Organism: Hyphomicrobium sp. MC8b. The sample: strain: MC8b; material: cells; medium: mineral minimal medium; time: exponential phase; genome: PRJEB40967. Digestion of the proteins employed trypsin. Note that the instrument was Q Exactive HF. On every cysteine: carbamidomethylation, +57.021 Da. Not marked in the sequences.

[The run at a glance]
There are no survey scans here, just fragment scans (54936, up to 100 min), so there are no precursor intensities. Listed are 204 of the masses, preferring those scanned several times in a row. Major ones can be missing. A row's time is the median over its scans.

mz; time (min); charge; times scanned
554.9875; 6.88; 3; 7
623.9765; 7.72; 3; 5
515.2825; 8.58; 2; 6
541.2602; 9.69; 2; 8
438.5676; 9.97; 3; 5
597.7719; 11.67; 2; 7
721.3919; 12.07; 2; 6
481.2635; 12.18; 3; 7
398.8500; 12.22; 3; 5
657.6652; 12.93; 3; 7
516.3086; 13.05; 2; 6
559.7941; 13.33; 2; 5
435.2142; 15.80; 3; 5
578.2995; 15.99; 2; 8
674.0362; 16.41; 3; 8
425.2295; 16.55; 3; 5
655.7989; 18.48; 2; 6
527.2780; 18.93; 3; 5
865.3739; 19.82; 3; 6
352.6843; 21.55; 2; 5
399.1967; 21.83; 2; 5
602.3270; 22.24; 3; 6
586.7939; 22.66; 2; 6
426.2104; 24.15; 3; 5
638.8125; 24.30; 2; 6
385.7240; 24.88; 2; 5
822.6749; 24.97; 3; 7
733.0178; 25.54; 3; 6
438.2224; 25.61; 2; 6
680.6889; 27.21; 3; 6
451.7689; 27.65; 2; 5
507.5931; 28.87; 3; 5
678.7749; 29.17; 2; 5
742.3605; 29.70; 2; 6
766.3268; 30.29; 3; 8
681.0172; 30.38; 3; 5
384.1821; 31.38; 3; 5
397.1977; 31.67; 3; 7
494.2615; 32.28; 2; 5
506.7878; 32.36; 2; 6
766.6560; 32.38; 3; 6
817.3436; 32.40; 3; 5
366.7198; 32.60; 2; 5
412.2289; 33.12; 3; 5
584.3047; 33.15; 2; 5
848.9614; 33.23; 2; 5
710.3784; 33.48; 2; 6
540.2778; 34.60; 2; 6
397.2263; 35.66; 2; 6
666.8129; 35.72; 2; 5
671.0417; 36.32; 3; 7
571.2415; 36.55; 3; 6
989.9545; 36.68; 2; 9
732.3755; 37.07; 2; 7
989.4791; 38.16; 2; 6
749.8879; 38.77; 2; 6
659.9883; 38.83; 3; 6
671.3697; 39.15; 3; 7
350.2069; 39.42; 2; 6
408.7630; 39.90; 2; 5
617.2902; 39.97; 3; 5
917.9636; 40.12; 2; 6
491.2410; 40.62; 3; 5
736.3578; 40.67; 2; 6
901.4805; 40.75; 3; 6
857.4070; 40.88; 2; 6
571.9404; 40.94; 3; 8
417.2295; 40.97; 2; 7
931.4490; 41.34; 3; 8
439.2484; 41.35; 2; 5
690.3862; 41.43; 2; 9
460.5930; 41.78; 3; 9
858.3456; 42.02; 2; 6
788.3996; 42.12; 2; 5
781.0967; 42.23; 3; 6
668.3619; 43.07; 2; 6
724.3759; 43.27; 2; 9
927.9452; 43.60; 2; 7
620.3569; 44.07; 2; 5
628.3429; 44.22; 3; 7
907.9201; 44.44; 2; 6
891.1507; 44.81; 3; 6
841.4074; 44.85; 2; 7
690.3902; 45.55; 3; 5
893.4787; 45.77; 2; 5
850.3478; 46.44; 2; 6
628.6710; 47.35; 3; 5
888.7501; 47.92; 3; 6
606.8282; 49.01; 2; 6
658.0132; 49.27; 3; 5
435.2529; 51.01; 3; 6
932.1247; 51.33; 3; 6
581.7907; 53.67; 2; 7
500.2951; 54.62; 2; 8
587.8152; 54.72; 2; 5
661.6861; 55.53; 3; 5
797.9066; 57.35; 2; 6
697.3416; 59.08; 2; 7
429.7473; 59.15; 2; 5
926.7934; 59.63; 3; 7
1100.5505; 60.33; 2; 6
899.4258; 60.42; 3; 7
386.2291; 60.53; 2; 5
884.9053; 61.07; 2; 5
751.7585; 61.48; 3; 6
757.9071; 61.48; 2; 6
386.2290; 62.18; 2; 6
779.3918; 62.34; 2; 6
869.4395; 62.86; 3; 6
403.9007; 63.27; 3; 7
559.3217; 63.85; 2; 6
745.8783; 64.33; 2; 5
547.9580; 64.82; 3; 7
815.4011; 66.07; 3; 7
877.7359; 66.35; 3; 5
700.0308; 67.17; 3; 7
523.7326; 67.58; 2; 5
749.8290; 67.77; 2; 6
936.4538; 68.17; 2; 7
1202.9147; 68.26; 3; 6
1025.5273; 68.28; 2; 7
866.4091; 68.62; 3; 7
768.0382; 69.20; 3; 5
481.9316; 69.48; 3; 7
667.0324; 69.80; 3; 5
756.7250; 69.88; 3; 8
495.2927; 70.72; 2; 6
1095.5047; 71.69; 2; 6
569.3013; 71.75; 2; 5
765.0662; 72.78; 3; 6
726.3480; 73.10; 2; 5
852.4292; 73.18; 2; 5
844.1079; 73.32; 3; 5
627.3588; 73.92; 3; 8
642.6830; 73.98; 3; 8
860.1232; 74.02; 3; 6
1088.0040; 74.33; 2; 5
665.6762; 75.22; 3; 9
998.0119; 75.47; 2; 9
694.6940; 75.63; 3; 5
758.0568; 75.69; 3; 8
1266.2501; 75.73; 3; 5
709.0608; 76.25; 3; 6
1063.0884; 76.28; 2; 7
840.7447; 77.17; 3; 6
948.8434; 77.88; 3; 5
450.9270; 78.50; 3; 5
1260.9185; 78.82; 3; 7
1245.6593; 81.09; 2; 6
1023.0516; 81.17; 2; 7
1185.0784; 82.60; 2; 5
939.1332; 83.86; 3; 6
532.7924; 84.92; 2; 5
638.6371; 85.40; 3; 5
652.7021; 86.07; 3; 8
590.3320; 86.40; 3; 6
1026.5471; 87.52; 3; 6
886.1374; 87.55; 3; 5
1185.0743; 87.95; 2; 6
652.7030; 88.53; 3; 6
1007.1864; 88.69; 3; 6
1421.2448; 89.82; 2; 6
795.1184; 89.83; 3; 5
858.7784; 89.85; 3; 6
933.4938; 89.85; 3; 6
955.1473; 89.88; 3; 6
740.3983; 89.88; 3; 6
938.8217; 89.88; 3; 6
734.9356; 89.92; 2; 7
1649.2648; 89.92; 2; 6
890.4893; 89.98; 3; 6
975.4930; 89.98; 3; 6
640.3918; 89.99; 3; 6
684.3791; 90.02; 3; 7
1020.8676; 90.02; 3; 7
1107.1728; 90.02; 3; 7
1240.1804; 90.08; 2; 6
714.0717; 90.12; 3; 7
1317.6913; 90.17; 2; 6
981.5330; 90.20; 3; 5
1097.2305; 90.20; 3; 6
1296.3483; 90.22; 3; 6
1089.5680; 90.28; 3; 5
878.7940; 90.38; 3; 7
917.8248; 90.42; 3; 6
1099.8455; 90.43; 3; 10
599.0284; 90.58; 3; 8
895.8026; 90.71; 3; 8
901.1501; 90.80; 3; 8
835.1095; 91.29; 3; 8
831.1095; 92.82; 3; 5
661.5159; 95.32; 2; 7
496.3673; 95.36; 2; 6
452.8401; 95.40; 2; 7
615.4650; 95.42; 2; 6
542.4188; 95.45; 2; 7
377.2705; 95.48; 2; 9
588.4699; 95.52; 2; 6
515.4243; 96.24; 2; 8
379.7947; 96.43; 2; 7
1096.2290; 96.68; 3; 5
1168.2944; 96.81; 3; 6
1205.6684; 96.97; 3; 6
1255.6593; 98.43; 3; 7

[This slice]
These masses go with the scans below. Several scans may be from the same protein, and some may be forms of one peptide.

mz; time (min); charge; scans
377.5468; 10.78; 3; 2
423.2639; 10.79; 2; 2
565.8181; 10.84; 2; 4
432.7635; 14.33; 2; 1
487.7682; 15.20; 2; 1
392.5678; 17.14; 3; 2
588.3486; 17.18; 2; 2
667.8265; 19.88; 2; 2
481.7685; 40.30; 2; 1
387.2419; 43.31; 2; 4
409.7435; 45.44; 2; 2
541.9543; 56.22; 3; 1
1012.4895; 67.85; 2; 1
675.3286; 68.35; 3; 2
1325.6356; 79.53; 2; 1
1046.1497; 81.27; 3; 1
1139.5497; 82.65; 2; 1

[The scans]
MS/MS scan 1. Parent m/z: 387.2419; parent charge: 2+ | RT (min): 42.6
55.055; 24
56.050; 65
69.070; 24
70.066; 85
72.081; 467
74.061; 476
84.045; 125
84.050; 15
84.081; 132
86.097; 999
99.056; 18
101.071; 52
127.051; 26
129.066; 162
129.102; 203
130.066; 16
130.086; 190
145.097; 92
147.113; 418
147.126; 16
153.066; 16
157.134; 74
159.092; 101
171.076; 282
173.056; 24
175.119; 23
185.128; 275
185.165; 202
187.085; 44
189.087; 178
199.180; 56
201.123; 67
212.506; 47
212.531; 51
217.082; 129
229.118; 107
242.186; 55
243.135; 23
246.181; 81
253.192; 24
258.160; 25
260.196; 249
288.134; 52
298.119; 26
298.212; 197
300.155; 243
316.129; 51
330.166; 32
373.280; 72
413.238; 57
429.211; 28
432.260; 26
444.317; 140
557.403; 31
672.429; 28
Fragment assignments:
m/z 147.113: y1
m/z 260.196: y2
m/z 373.280: y3
m/z 444.317: y4
m/z 557.403: y5
m/z 672.429: y6
m/z 217.082: b2
m/z 330.166: b3
m/z 129.102: y1-H2O
m/z 130.086: y1-NH3
m/z 242.186: y2-H2O
m/z 74.061: a1
m/z 189.087: a2
m/z 157.134: int(IA-CO)
m/z 185.128: int(IA)
m/z 201.123: int(DI-CO)
m/z 229.118: int(DI)
m/z 298.212: int(IAL)
m/z 300.155: int(DIA)
m/z 413.238: int(DIAL)
m/z 84.081: immonium K-NH3
m/z 86.097: immonium L/I
Call: TDIALLK
Confidence: 50%
Not ruled out: TDLALLK [50%]
I/L variants: identical fragment masses.
Protein: Probable periplasmic serine endoprotease DegP-like (SAMN04488557_1059, A0A1I7N207, Hyphomicrobium facile)

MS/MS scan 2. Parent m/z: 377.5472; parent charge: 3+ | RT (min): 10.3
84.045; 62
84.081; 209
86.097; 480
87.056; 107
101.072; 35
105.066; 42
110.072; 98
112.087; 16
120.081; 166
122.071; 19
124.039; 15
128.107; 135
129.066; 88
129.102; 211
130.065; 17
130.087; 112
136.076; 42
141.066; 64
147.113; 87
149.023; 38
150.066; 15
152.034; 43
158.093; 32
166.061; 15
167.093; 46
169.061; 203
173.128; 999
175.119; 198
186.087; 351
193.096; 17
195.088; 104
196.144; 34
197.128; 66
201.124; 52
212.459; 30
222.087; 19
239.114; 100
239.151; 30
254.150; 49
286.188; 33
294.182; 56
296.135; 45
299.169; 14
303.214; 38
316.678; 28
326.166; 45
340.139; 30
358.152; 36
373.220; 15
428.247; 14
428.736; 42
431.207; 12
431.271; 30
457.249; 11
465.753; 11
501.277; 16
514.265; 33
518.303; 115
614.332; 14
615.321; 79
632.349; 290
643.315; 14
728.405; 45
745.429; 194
Fragment assignments:
m/z 175.119: y1
m/z 303.214: y2
m/z 431.271: y3
m/z 518.303: y4
m/z 632.349: y5
m/z 316.678: y5^2
m/z 745.429: y6
m/z 373.220: y6^2
m/z 465.753: y8^2
m/z 201.124: b2
m/z 158.093: y1-NH3
m/z 286.188: y2-NH3
m/z 501.277: y4-NH3
m/z 614.332: y5-H2O
m/z 615.321: y5-NH3
m/z 728.405: y6-NH3
m/z 428.247: y7-H2O^2
m/z 428.736: y7-NH3^2
m/z 457.249: y8-NH3^2
m/z 173.128: a2
m/z 186.087: int(GQ)
m/z 299.169: int(IGQ)
m/z 84.045: immonium Q-NH3
m/z 84.081: immonium K-NH3
m/z 86.097: immonium L/I
m/z 87.056: immonium N
m/z 101.072: immonium Q
m/z 112.087: immonium R-NH3
Call: SIGQINSQKR
Confidence: 99%
Protein: Starvation-inducible DNA-binding protein (SAMN04488557_3005, A0A1I7NR74, Hyphomicrobium facile)

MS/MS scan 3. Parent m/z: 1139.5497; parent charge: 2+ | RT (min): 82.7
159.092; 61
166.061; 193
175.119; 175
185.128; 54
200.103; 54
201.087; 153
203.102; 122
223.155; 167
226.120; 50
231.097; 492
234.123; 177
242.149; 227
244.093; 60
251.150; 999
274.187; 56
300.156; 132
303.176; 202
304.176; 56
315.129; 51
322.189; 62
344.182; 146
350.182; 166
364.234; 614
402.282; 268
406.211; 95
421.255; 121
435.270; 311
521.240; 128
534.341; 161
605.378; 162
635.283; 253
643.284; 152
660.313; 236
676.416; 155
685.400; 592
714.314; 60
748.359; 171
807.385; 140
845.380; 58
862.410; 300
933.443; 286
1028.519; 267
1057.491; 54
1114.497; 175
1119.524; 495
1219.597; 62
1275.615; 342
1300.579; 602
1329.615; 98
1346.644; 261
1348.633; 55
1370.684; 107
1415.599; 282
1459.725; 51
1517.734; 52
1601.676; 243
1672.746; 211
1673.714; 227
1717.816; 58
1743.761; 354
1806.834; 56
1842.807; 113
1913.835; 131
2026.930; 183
Fragment assignments: no ion series assigned
Call: unknown

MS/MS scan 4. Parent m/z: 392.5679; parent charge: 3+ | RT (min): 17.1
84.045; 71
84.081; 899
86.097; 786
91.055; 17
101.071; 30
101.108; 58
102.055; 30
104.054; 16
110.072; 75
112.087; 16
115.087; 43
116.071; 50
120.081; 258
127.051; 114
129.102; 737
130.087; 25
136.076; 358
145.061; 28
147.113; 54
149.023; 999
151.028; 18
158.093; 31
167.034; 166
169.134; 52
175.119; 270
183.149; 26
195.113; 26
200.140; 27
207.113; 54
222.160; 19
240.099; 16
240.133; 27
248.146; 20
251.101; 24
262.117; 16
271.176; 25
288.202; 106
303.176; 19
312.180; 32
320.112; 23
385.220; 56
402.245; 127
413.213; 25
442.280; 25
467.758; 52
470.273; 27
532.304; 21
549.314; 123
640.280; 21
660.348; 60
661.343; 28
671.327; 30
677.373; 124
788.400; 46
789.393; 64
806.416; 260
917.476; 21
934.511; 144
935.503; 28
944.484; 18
Fragment assignments:
m/z 175.119: y1
m/z 288.202: y2
m/z 402.245: y3
m/z 549.314: y4
m/z 677.373: y5
m/z 806.416: y6
m/z 934.511: y7
m/z 467.758: y7^2
m/z 158.093: y1-NH3
m/z 271.176: y2-NH3
m/z 385.220: y3-NH3
m/z 660.348: y5-NH3
m/z 788.400: y6-H2O
m/z 789.393: y6-NH3
m/z 917.476: y7-NH3
m/z 84.045: immonium E-H2O
m/z 84.081: immonium K-NH3
m/z 86.097: immonium L/I
m/z 101.071: immonium Q
m/z 101.108: immonium K
m/z 102.055: immonium E
m/z 112.087: immonium R-NH3
m/z 120.081: immonium F
Call: LKKEQFNLR
Confidence: 99%
Protein: Large ribosomal subunit protein uL29 (rpmC, N0BCE1, Hyphomicrobium denitrificans)

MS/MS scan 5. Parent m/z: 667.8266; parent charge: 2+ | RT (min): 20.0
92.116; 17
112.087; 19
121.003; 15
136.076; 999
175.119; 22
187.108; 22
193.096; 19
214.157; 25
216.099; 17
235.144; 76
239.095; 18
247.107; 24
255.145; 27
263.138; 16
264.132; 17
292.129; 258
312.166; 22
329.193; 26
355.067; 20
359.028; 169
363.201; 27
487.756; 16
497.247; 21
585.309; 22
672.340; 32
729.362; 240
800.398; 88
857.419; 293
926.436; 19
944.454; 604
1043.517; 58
Fragment assignments:
m/z 175.119: y1
m/z 329.193: y3
m/z 585.309: y6
m/z 800.398: y9
m/z 857.419: y10
m/z 944.454: y11
m/z 1043.517: y12
m/z 292.129: b3
m/z 255.145: y2-NH3
m/z 312.166: y3-NH3
m/z 497.247: y5-NH3
m/z 926.436: y11-H2O
m/z 264.132: a3
m/z 187.108: int(VS)
m/z 216.099: int(GTG)
m/z 235.144: int(YV-CO)
m/z 263.138: int(YV)
m/z 112.087: immonium R-NH3
m/z 136.076: immonium Y
Call: AGYVSGTGGANAGPR
Confidence: 99%
Protein: Chromosome partitioning protein ParA (SAMN04488557_3241, A0A1I7NSE4, Hyphomicrobium facile)

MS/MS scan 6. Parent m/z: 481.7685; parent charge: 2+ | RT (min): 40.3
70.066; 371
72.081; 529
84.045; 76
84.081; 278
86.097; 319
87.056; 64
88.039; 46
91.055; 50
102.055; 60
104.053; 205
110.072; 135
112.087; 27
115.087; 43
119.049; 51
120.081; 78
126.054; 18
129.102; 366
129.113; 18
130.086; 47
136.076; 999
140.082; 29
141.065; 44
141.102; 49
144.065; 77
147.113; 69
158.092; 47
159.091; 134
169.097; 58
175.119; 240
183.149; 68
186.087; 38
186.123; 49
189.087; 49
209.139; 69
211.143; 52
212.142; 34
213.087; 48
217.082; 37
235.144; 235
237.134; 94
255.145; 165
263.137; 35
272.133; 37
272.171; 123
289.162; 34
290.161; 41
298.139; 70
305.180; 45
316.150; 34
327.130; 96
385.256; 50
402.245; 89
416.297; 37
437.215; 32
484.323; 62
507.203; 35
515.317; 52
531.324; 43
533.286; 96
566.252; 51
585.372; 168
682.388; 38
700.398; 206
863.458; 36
Fragment assignments:
m/z 175.119: y1
m/z 272.171: y2
m/z 385.256: y3
m/z 484.323: y4
m/z 585.372: y5
m/z 700.398: y6
m/z 863.458: y7
m/z 263.137: b2
m/z 158.092: y1-NH3
m/z 255.145: y2-NH3
m/z 682.388: y6-H2O
m/z 235.144: a2
m/z 183.149: int(IP-CO)
m/z 189.087: int(DT-CO)
m/z 211.143: int(IP)
m/z 217.082: int(DT)
m/z 298.139: int(DTV-H2O)
m/z 316.150: int(DTV)
m/z 70.066: immonium P
m/z 72.081: immonium V
m/z 86.097: immonium L/I
m/z 88.039: immonium D
m/z 112.087: immonium R-NH3
m/z 129.113: immonium R
m/z 136.076: immonium Y
Call: VYDTVIPR
Confidence: 99%
Protein: Chromosome partitioning protein ParA (SAMN04488557_3241, A0A1I7NSE4, Hyphomicrobium facile)

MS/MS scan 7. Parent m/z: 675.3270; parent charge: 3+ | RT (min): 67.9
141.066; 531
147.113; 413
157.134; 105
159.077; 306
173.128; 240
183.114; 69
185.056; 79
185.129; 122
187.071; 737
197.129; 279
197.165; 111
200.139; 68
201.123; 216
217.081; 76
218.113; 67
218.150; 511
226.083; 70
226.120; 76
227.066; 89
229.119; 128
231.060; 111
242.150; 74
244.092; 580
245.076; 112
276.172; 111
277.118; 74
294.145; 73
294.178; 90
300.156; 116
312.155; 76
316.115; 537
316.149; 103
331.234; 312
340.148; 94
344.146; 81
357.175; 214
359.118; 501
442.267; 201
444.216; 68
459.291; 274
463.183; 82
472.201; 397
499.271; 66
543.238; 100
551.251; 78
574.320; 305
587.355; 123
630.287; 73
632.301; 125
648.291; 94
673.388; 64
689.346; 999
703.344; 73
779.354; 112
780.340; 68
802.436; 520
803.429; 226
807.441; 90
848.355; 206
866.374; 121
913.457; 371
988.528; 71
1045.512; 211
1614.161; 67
Fragment assignments: no ion series assigned
Call: no peptide assigned

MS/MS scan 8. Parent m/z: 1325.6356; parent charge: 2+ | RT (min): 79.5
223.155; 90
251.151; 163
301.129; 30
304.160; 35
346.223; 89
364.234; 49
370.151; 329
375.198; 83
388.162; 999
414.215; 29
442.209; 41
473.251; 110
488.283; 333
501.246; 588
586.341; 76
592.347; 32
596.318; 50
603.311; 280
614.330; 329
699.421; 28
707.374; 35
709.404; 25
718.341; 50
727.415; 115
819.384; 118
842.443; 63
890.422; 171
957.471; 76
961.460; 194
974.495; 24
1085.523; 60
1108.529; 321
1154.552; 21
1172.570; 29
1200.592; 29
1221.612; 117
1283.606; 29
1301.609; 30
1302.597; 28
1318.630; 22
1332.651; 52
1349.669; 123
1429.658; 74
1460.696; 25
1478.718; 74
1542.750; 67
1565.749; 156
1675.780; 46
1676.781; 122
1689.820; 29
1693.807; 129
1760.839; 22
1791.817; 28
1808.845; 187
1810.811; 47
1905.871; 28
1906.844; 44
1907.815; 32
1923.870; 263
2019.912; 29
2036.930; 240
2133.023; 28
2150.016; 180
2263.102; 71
Fragment assignments:
m/z 304.160: y2
m/z 375.198: y3
m/z 488.283: y4
m/z 603.311: y5
m/z 718.341: y6
m/z 819.384: y7
m/z 890.422: y8
m/z 961.460: y9
m/z 1108.529: y10
m/z 1221.612: y11
m/z 1349.669: y12
m/z 1332.651: y12-NH3
m/z 388.162: a3
m/z 364.234: int(HLL)
m/z 414.215: int(YHL)
Call: DYHLLLDEQGDQIFAATDDIAER at M+2
Confidence: 99%
Protein: Starvation-inducible DNA-binding protein (SAMN04488557_3005, A0A1I7NR74, Hyphomicrobium facile)

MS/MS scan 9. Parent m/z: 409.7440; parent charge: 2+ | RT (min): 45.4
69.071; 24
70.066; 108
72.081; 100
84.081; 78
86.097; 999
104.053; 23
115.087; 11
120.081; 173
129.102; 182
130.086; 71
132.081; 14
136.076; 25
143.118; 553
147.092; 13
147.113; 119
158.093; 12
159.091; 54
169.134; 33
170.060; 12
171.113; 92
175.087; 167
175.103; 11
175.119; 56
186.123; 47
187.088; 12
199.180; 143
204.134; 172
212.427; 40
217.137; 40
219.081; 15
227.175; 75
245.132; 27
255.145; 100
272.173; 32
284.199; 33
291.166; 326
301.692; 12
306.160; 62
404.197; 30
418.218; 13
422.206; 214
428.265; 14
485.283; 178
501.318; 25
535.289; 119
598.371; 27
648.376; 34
Fragment assignments: no ion series assigned
Call: unknown

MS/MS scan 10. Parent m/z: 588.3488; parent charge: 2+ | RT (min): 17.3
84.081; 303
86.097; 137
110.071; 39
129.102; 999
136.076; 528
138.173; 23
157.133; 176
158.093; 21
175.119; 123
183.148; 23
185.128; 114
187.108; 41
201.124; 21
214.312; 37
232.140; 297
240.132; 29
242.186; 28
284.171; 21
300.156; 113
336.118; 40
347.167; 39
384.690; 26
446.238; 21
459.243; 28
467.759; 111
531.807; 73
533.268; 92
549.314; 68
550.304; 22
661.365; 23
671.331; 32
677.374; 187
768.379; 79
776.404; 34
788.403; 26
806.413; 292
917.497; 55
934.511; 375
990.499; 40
Same neutral mass as scan 4, in a different charge state and at about the same time. The peaks in common include scan 4's y1, y4, y5, y6, y7 and y7^2.
Fragment assignments:
m/z 175.119: y1
m/z 549.314: y4
m/z 677.374: y5
m/z 806.413: y6
m/z 934.511: y7
m/z 467.759: y7^2
m/z 531.807: y8^2
m/z 242.186: b2
m/z 158.093: y1-NH3
m/z 788.403: y6-H2O
m/z 459.243: y7-NH3^2
m/z 533.268: int(KEQF)
m/z 84.081: immonium K-NH3
m/z 86.097: immonium L/I
Call: LKKEQFNLR
Confidence: 99%
Protein: Large ribosomal subunit protein uL29 (rpmC, N0BCE1, Hyphomicrobium denitrificans)

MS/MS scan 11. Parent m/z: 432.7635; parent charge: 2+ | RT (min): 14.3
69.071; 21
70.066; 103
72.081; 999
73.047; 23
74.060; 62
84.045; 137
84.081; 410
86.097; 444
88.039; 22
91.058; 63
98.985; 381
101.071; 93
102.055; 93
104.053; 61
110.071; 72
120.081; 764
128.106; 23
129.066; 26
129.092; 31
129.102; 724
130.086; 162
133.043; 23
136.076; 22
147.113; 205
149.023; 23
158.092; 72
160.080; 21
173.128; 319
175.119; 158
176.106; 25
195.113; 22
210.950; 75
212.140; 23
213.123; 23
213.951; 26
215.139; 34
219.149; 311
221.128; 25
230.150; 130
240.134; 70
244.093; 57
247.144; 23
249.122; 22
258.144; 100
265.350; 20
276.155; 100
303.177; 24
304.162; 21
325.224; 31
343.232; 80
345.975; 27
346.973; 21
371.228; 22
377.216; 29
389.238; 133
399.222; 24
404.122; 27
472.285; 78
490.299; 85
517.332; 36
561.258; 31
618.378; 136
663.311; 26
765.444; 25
Fragment assignments:
m/z 147.113: y1
m/z 276.155: y2
m/z 389.238: y3
m/z 517.332: y4
m/z 618.378: y5
m/z 765.444: y6
m/z 247.144: b2
m/z 129.102: y1-H2O
m/z 130.086: y1-NH3
m/z 258.144: y2-H2O
m/z 371.228: y3-H2O
m/z 219.149: a2
m/z 212.140: int(TK-H2O)
m/z 221.128: int(FT-CO)
m/z 230.150: int(TK)
m/z 249.122: int(FT)
m/z 325.224: int(TKI-H2O)
m/z 343.232: int(TKI)
m/z 377.216: int(FTK)
m/z 490.299: int(FTKI)
m/z 72.081: immonium V
m/z 74.060: immonium T
m/z 84.045: immonium E-H2O
m/z 84.081: immonium K-NH3
m/z 86.097: immonium L/I
m/z 102.055: immonium E
m/z 120.081: immonium F
Call: VFTKIEK
Confidence: 99%
Protein: Glutathione reductase (HYPDE_31063, N0B6N3, Hyphomicrobium denitrificans)

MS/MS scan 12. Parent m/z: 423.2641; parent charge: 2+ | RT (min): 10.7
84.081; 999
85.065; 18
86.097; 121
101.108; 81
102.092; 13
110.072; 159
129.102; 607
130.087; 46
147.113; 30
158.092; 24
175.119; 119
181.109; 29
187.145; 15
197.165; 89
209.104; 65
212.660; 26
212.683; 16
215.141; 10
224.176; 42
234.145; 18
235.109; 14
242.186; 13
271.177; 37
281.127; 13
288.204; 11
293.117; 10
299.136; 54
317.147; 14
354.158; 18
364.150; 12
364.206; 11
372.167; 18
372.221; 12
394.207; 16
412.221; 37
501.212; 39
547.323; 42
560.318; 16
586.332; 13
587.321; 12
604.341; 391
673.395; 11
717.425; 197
Fragment assignments:
m/z 175.119: y1
m/z 288.204: y2
m/z 547.323: y5
m/z 604.341: y6
m/z 717.425: y7
m/z 242.186: b2
m/z 158.092: y1-NH3
m/z 271.177: y2-NH3
m/z 372.221: y3-NH3
m/z 586.332: y6-H2O
m/z 587.321: y6-NH3
m/z 224.176: b2-H2O
m/z 101.108: a1
m/z 317.147: int(GGTT)
m/z 84.081: immonium K-NH3
m/z 86.097: immonium L/I
Call: KIGGTTLR
Confidence: 95%
Protein: Starvation-inducible DNA-binding protein (SAMN04488557_3005, A0A1I7NR74, Hyphomicrobium facile)

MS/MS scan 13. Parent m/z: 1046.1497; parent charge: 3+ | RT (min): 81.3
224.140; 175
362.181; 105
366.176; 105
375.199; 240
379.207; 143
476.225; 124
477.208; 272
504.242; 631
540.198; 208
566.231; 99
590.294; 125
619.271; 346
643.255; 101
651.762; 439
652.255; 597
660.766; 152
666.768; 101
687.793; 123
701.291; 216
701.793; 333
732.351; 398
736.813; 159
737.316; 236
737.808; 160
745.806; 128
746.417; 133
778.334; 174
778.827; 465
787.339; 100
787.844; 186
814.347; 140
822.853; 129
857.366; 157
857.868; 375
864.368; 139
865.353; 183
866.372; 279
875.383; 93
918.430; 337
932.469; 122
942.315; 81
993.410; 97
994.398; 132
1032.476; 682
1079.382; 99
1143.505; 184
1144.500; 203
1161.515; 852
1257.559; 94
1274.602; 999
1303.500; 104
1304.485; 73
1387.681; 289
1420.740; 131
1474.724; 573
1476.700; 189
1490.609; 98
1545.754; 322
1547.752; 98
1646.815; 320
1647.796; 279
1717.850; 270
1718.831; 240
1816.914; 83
Fragment assignments: no ion series assigned
Call: none found

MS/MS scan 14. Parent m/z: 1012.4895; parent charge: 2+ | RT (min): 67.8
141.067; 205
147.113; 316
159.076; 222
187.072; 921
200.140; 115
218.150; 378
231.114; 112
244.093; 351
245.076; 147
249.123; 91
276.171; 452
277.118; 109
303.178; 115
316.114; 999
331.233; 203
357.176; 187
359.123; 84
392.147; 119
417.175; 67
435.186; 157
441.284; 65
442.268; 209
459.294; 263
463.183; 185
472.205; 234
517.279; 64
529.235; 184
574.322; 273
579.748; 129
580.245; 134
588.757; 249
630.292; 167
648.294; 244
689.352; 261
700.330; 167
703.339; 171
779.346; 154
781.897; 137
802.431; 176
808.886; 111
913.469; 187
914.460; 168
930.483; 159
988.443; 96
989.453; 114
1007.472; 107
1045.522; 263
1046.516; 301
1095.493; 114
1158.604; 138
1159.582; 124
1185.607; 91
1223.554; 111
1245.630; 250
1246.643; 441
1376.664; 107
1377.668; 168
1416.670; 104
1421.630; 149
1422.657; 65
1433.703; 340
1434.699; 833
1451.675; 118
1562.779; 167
Fragment assignments: no ion series assigned
Call: none found

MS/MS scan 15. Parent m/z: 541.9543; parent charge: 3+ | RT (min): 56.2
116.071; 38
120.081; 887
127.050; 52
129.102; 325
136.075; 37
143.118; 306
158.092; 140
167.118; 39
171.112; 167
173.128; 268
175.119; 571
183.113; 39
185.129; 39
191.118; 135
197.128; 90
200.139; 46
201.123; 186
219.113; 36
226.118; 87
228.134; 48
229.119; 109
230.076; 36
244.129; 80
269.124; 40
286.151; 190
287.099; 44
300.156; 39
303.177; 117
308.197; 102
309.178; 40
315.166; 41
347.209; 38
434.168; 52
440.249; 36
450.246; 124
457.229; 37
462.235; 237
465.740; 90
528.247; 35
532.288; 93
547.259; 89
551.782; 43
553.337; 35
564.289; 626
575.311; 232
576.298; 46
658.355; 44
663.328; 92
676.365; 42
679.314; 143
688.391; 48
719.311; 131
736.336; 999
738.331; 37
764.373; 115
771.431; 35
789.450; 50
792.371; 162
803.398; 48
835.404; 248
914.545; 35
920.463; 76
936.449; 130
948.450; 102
Fragment assignments:
m/z 175.119: y1
m/z 303.177: y2
m/z 450.246: y3
m/z 564.289: y4
m/z 679.314: y5
m/z 736.336: y6
m/z 835.404: y7
m/z 936.449: y8
m/z 219.113: b2
m/z 347.209: b3
m/z 462.235: b4
m/z 789.450: b7
m/z 158.092: y1-NH3
m/z 286.151: y2-NH3
m/z 547.259: y4-NH3
m/z 719.311: y6-NH3
m/z 771.431: b7-H2O
m/z 191.118: a2
m/z 173.128: int(TV-CO)
m/z 183.113: int(TV-H2O)
m/z 200.139: int(AK)
m/z 201.123: int(TV)
m/z 229.119: int(DI)
m/z 230.076: int(DN)
m/z 244.129: int(KD)
m/z 287.099: int(GDN)
m/z 315.166: int(AKD)
m/z 434.168: int(GDNF)
m/z 120.081: immonium F
Call: FAKDILTVGDNFQR
Confidence: 99%

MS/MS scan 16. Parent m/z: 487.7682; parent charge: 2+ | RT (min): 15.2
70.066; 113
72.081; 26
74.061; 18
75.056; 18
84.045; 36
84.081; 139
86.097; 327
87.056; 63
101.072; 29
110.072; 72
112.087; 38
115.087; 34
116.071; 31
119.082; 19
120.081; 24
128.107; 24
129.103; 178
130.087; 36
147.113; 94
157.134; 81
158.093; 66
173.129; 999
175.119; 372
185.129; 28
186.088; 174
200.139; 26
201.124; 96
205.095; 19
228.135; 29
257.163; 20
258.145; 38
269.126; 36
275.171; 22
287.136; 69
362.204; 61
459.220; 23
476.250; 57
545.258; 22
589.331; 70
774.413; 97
Against scan 2, this peptide measures about 156.10 Da lighter. Recurring here: scan 2's b2. Shifted by that mass: scan 2's y2 to 147.113 (y1 here), y3 to 275.171 (y2 here), y4 to 362.204 (y3 here), y5 to 476.250 (y4 here), y6 to 589.331 (y5 here).
Fragment assignments:
m/z 147.113: y1
m/z 275.171: y2
m/z 362.204: y3
m/z 476.250: y4
m/z 589.331: y5
m/z 774.413: y7
m/z 201.124: b2
m/z 258.145: b3
m/z 129.103: y1-H2O
m/z 130.087: y1-NH3
m/z 257.163: y2-H2O
m/z 459.220: y4-NH3
m/z 173.129: a2
m/z 158.093: int(GQ-CO)
m/z 186.088: int(GQ)
m/z 200.139: int(IN-CO)
m/z 228.135: int(IN)
m/z 84.045: immonium Q-NH3
m/z 84.081: immonium K-NH3
m/z 86.097: immonium L/I
m/z 87.056: immonium N
m/z 101.072: immonium Q
Call: SIGQINSQK
Confidence: 99%
Protein: Starvation-inducible DNA-binding protein (SAMN04488557_3005, A0A1I7NR74, Hyphomicrobium facile)

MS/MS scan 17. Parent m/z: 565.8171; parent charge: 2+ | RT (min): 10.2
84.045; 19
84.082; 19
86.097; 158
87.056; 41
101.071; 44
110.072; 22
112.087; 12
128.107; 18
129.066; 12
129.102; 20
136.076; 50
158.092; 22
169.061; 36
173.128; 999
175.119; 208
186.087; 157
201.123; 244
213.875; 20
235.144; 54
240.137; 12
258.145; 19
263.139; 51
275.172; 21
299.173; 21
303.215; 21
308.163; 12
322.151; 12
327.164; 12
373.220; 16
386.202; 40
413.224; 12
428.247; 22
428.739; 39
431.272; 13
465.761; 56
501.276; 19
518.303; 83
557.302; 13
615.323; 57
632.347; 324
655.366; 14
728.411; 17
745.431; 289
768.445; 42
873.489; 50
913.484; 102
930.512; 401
Same neutral mass as scan 2, at another charge and at about the same time. Recurring here: that scan's y1, y2, y3, y4, y5, y6, y6^2 and y8^2.
Fragment assignments:
m/z 175.119: y1
m/z 303.215: y2
m/z 431.272: y3
m/z 518.303: y4
m/z 632.347: y5
m/z 745.431: y6
m/z 373.220: y6^2
m/z 873.489: y7
m/z 930.512: y8
m/z 465.761: y8^2
m/z 201.123: b2
m/z 258.145: b3
m/z 386.202: b4
m/z 158.092: y1-NH3
m/z 501.276: y4-NH3
m/z 615.323: y5-NH3
m/z 308.163: y5-NH3^2
m/z 728.411: y6-NH3
m/z 428.247: y7-H2O^2
m/z 428.739: y7-NH3^2
m/z 913.484: y8-NH3
m/z 240.137: b3-H2O
m/z 173.128: a2
m/z 557.302: precursor-NH3^2
m/z 186.087: int(GQ)
m/z 299.173: int(IGQ)
m/z 84.045: immonium Q-NH3
m/z 84.082: immonium K-NH3
m/z 86.097: immonium L/I
m/z 87.056: immonium N
m/z 101.071: immonium Q
m/z 112.087: immonium R-NH3
Call: SIGQINSQKR
Confidence: 99%
Protein: Starvation-inducible DNA-binding protein (SAMN04488557_3005, A0A1I7NR74, Hyphomicrobium facile)

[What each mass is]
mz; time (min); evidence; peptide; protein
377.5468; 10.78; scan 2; SIGQINSQKR; Starvation-inducible DNA-binding protein (A0A1I7NR74)
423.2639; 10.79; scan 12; KIGGTTLR; Starvation-inducible DNA-binding protein (A0A1I7NR74)
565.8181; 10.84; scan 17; SIGQINSQKR; Starvation-inducible DNA-binding protein (A0A1I7NR74)
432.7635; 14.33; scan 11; VFTKIEK; Glutathione reductase (N0B6N3)
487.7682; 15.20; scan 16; SIGQINSQK; Starvation-inducible DNA-binding protein (A0A1I7NR74)
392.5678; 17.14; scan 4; LKKEQFNLR; rpmC
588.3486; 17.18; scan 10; LKKEQFNLR; rpmC
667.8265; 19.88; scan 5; AGYVSGTGGANAGPR; Chromosome partitioning protein ParA (A0A1I7NSE4)
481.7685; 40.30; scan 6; VYDTVIPR; Chromosome partitioning protein ParA (A0A1I7NSE4)
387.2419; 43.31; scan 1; TDIALLK (I or L uncertain); Probable periplasmic serine endoprotease DegP-like (A0A1I7N207)
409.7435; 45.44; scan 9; not assigned; -
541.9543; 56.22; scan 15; FAKDILTVGDNFQR; -
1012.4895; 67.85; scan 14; not assigned; -
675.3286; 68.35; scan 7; not assigned; -
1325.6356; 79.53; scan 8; DYHLLLDEQGDQIFAATDDIAER at M+2; Starvation-inducible DNA-binding protein (A0A1I7NR74)
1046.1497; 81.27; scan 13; not assigned; -
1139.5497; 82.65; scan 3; not assigned; -

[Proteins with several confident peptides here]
- Scans 2, 8, 12, 16 and 17: 4 peptides of Starvation-inducible DNA-binding protein (SAMN04488557_3005, A0A1I7NR74, Hyphomicrobium facile). These scans cover residues 60-82 and 85-102 of its 175 residues.
- Scans 5 and 6: 2 peptides of Chromosome partitioning protein ParA (SAMN04488557_3241, A0A1I7NSE4, Hyphomicrobium facile). These scans cover residues 2-16 and 230-237 of its 281 residues.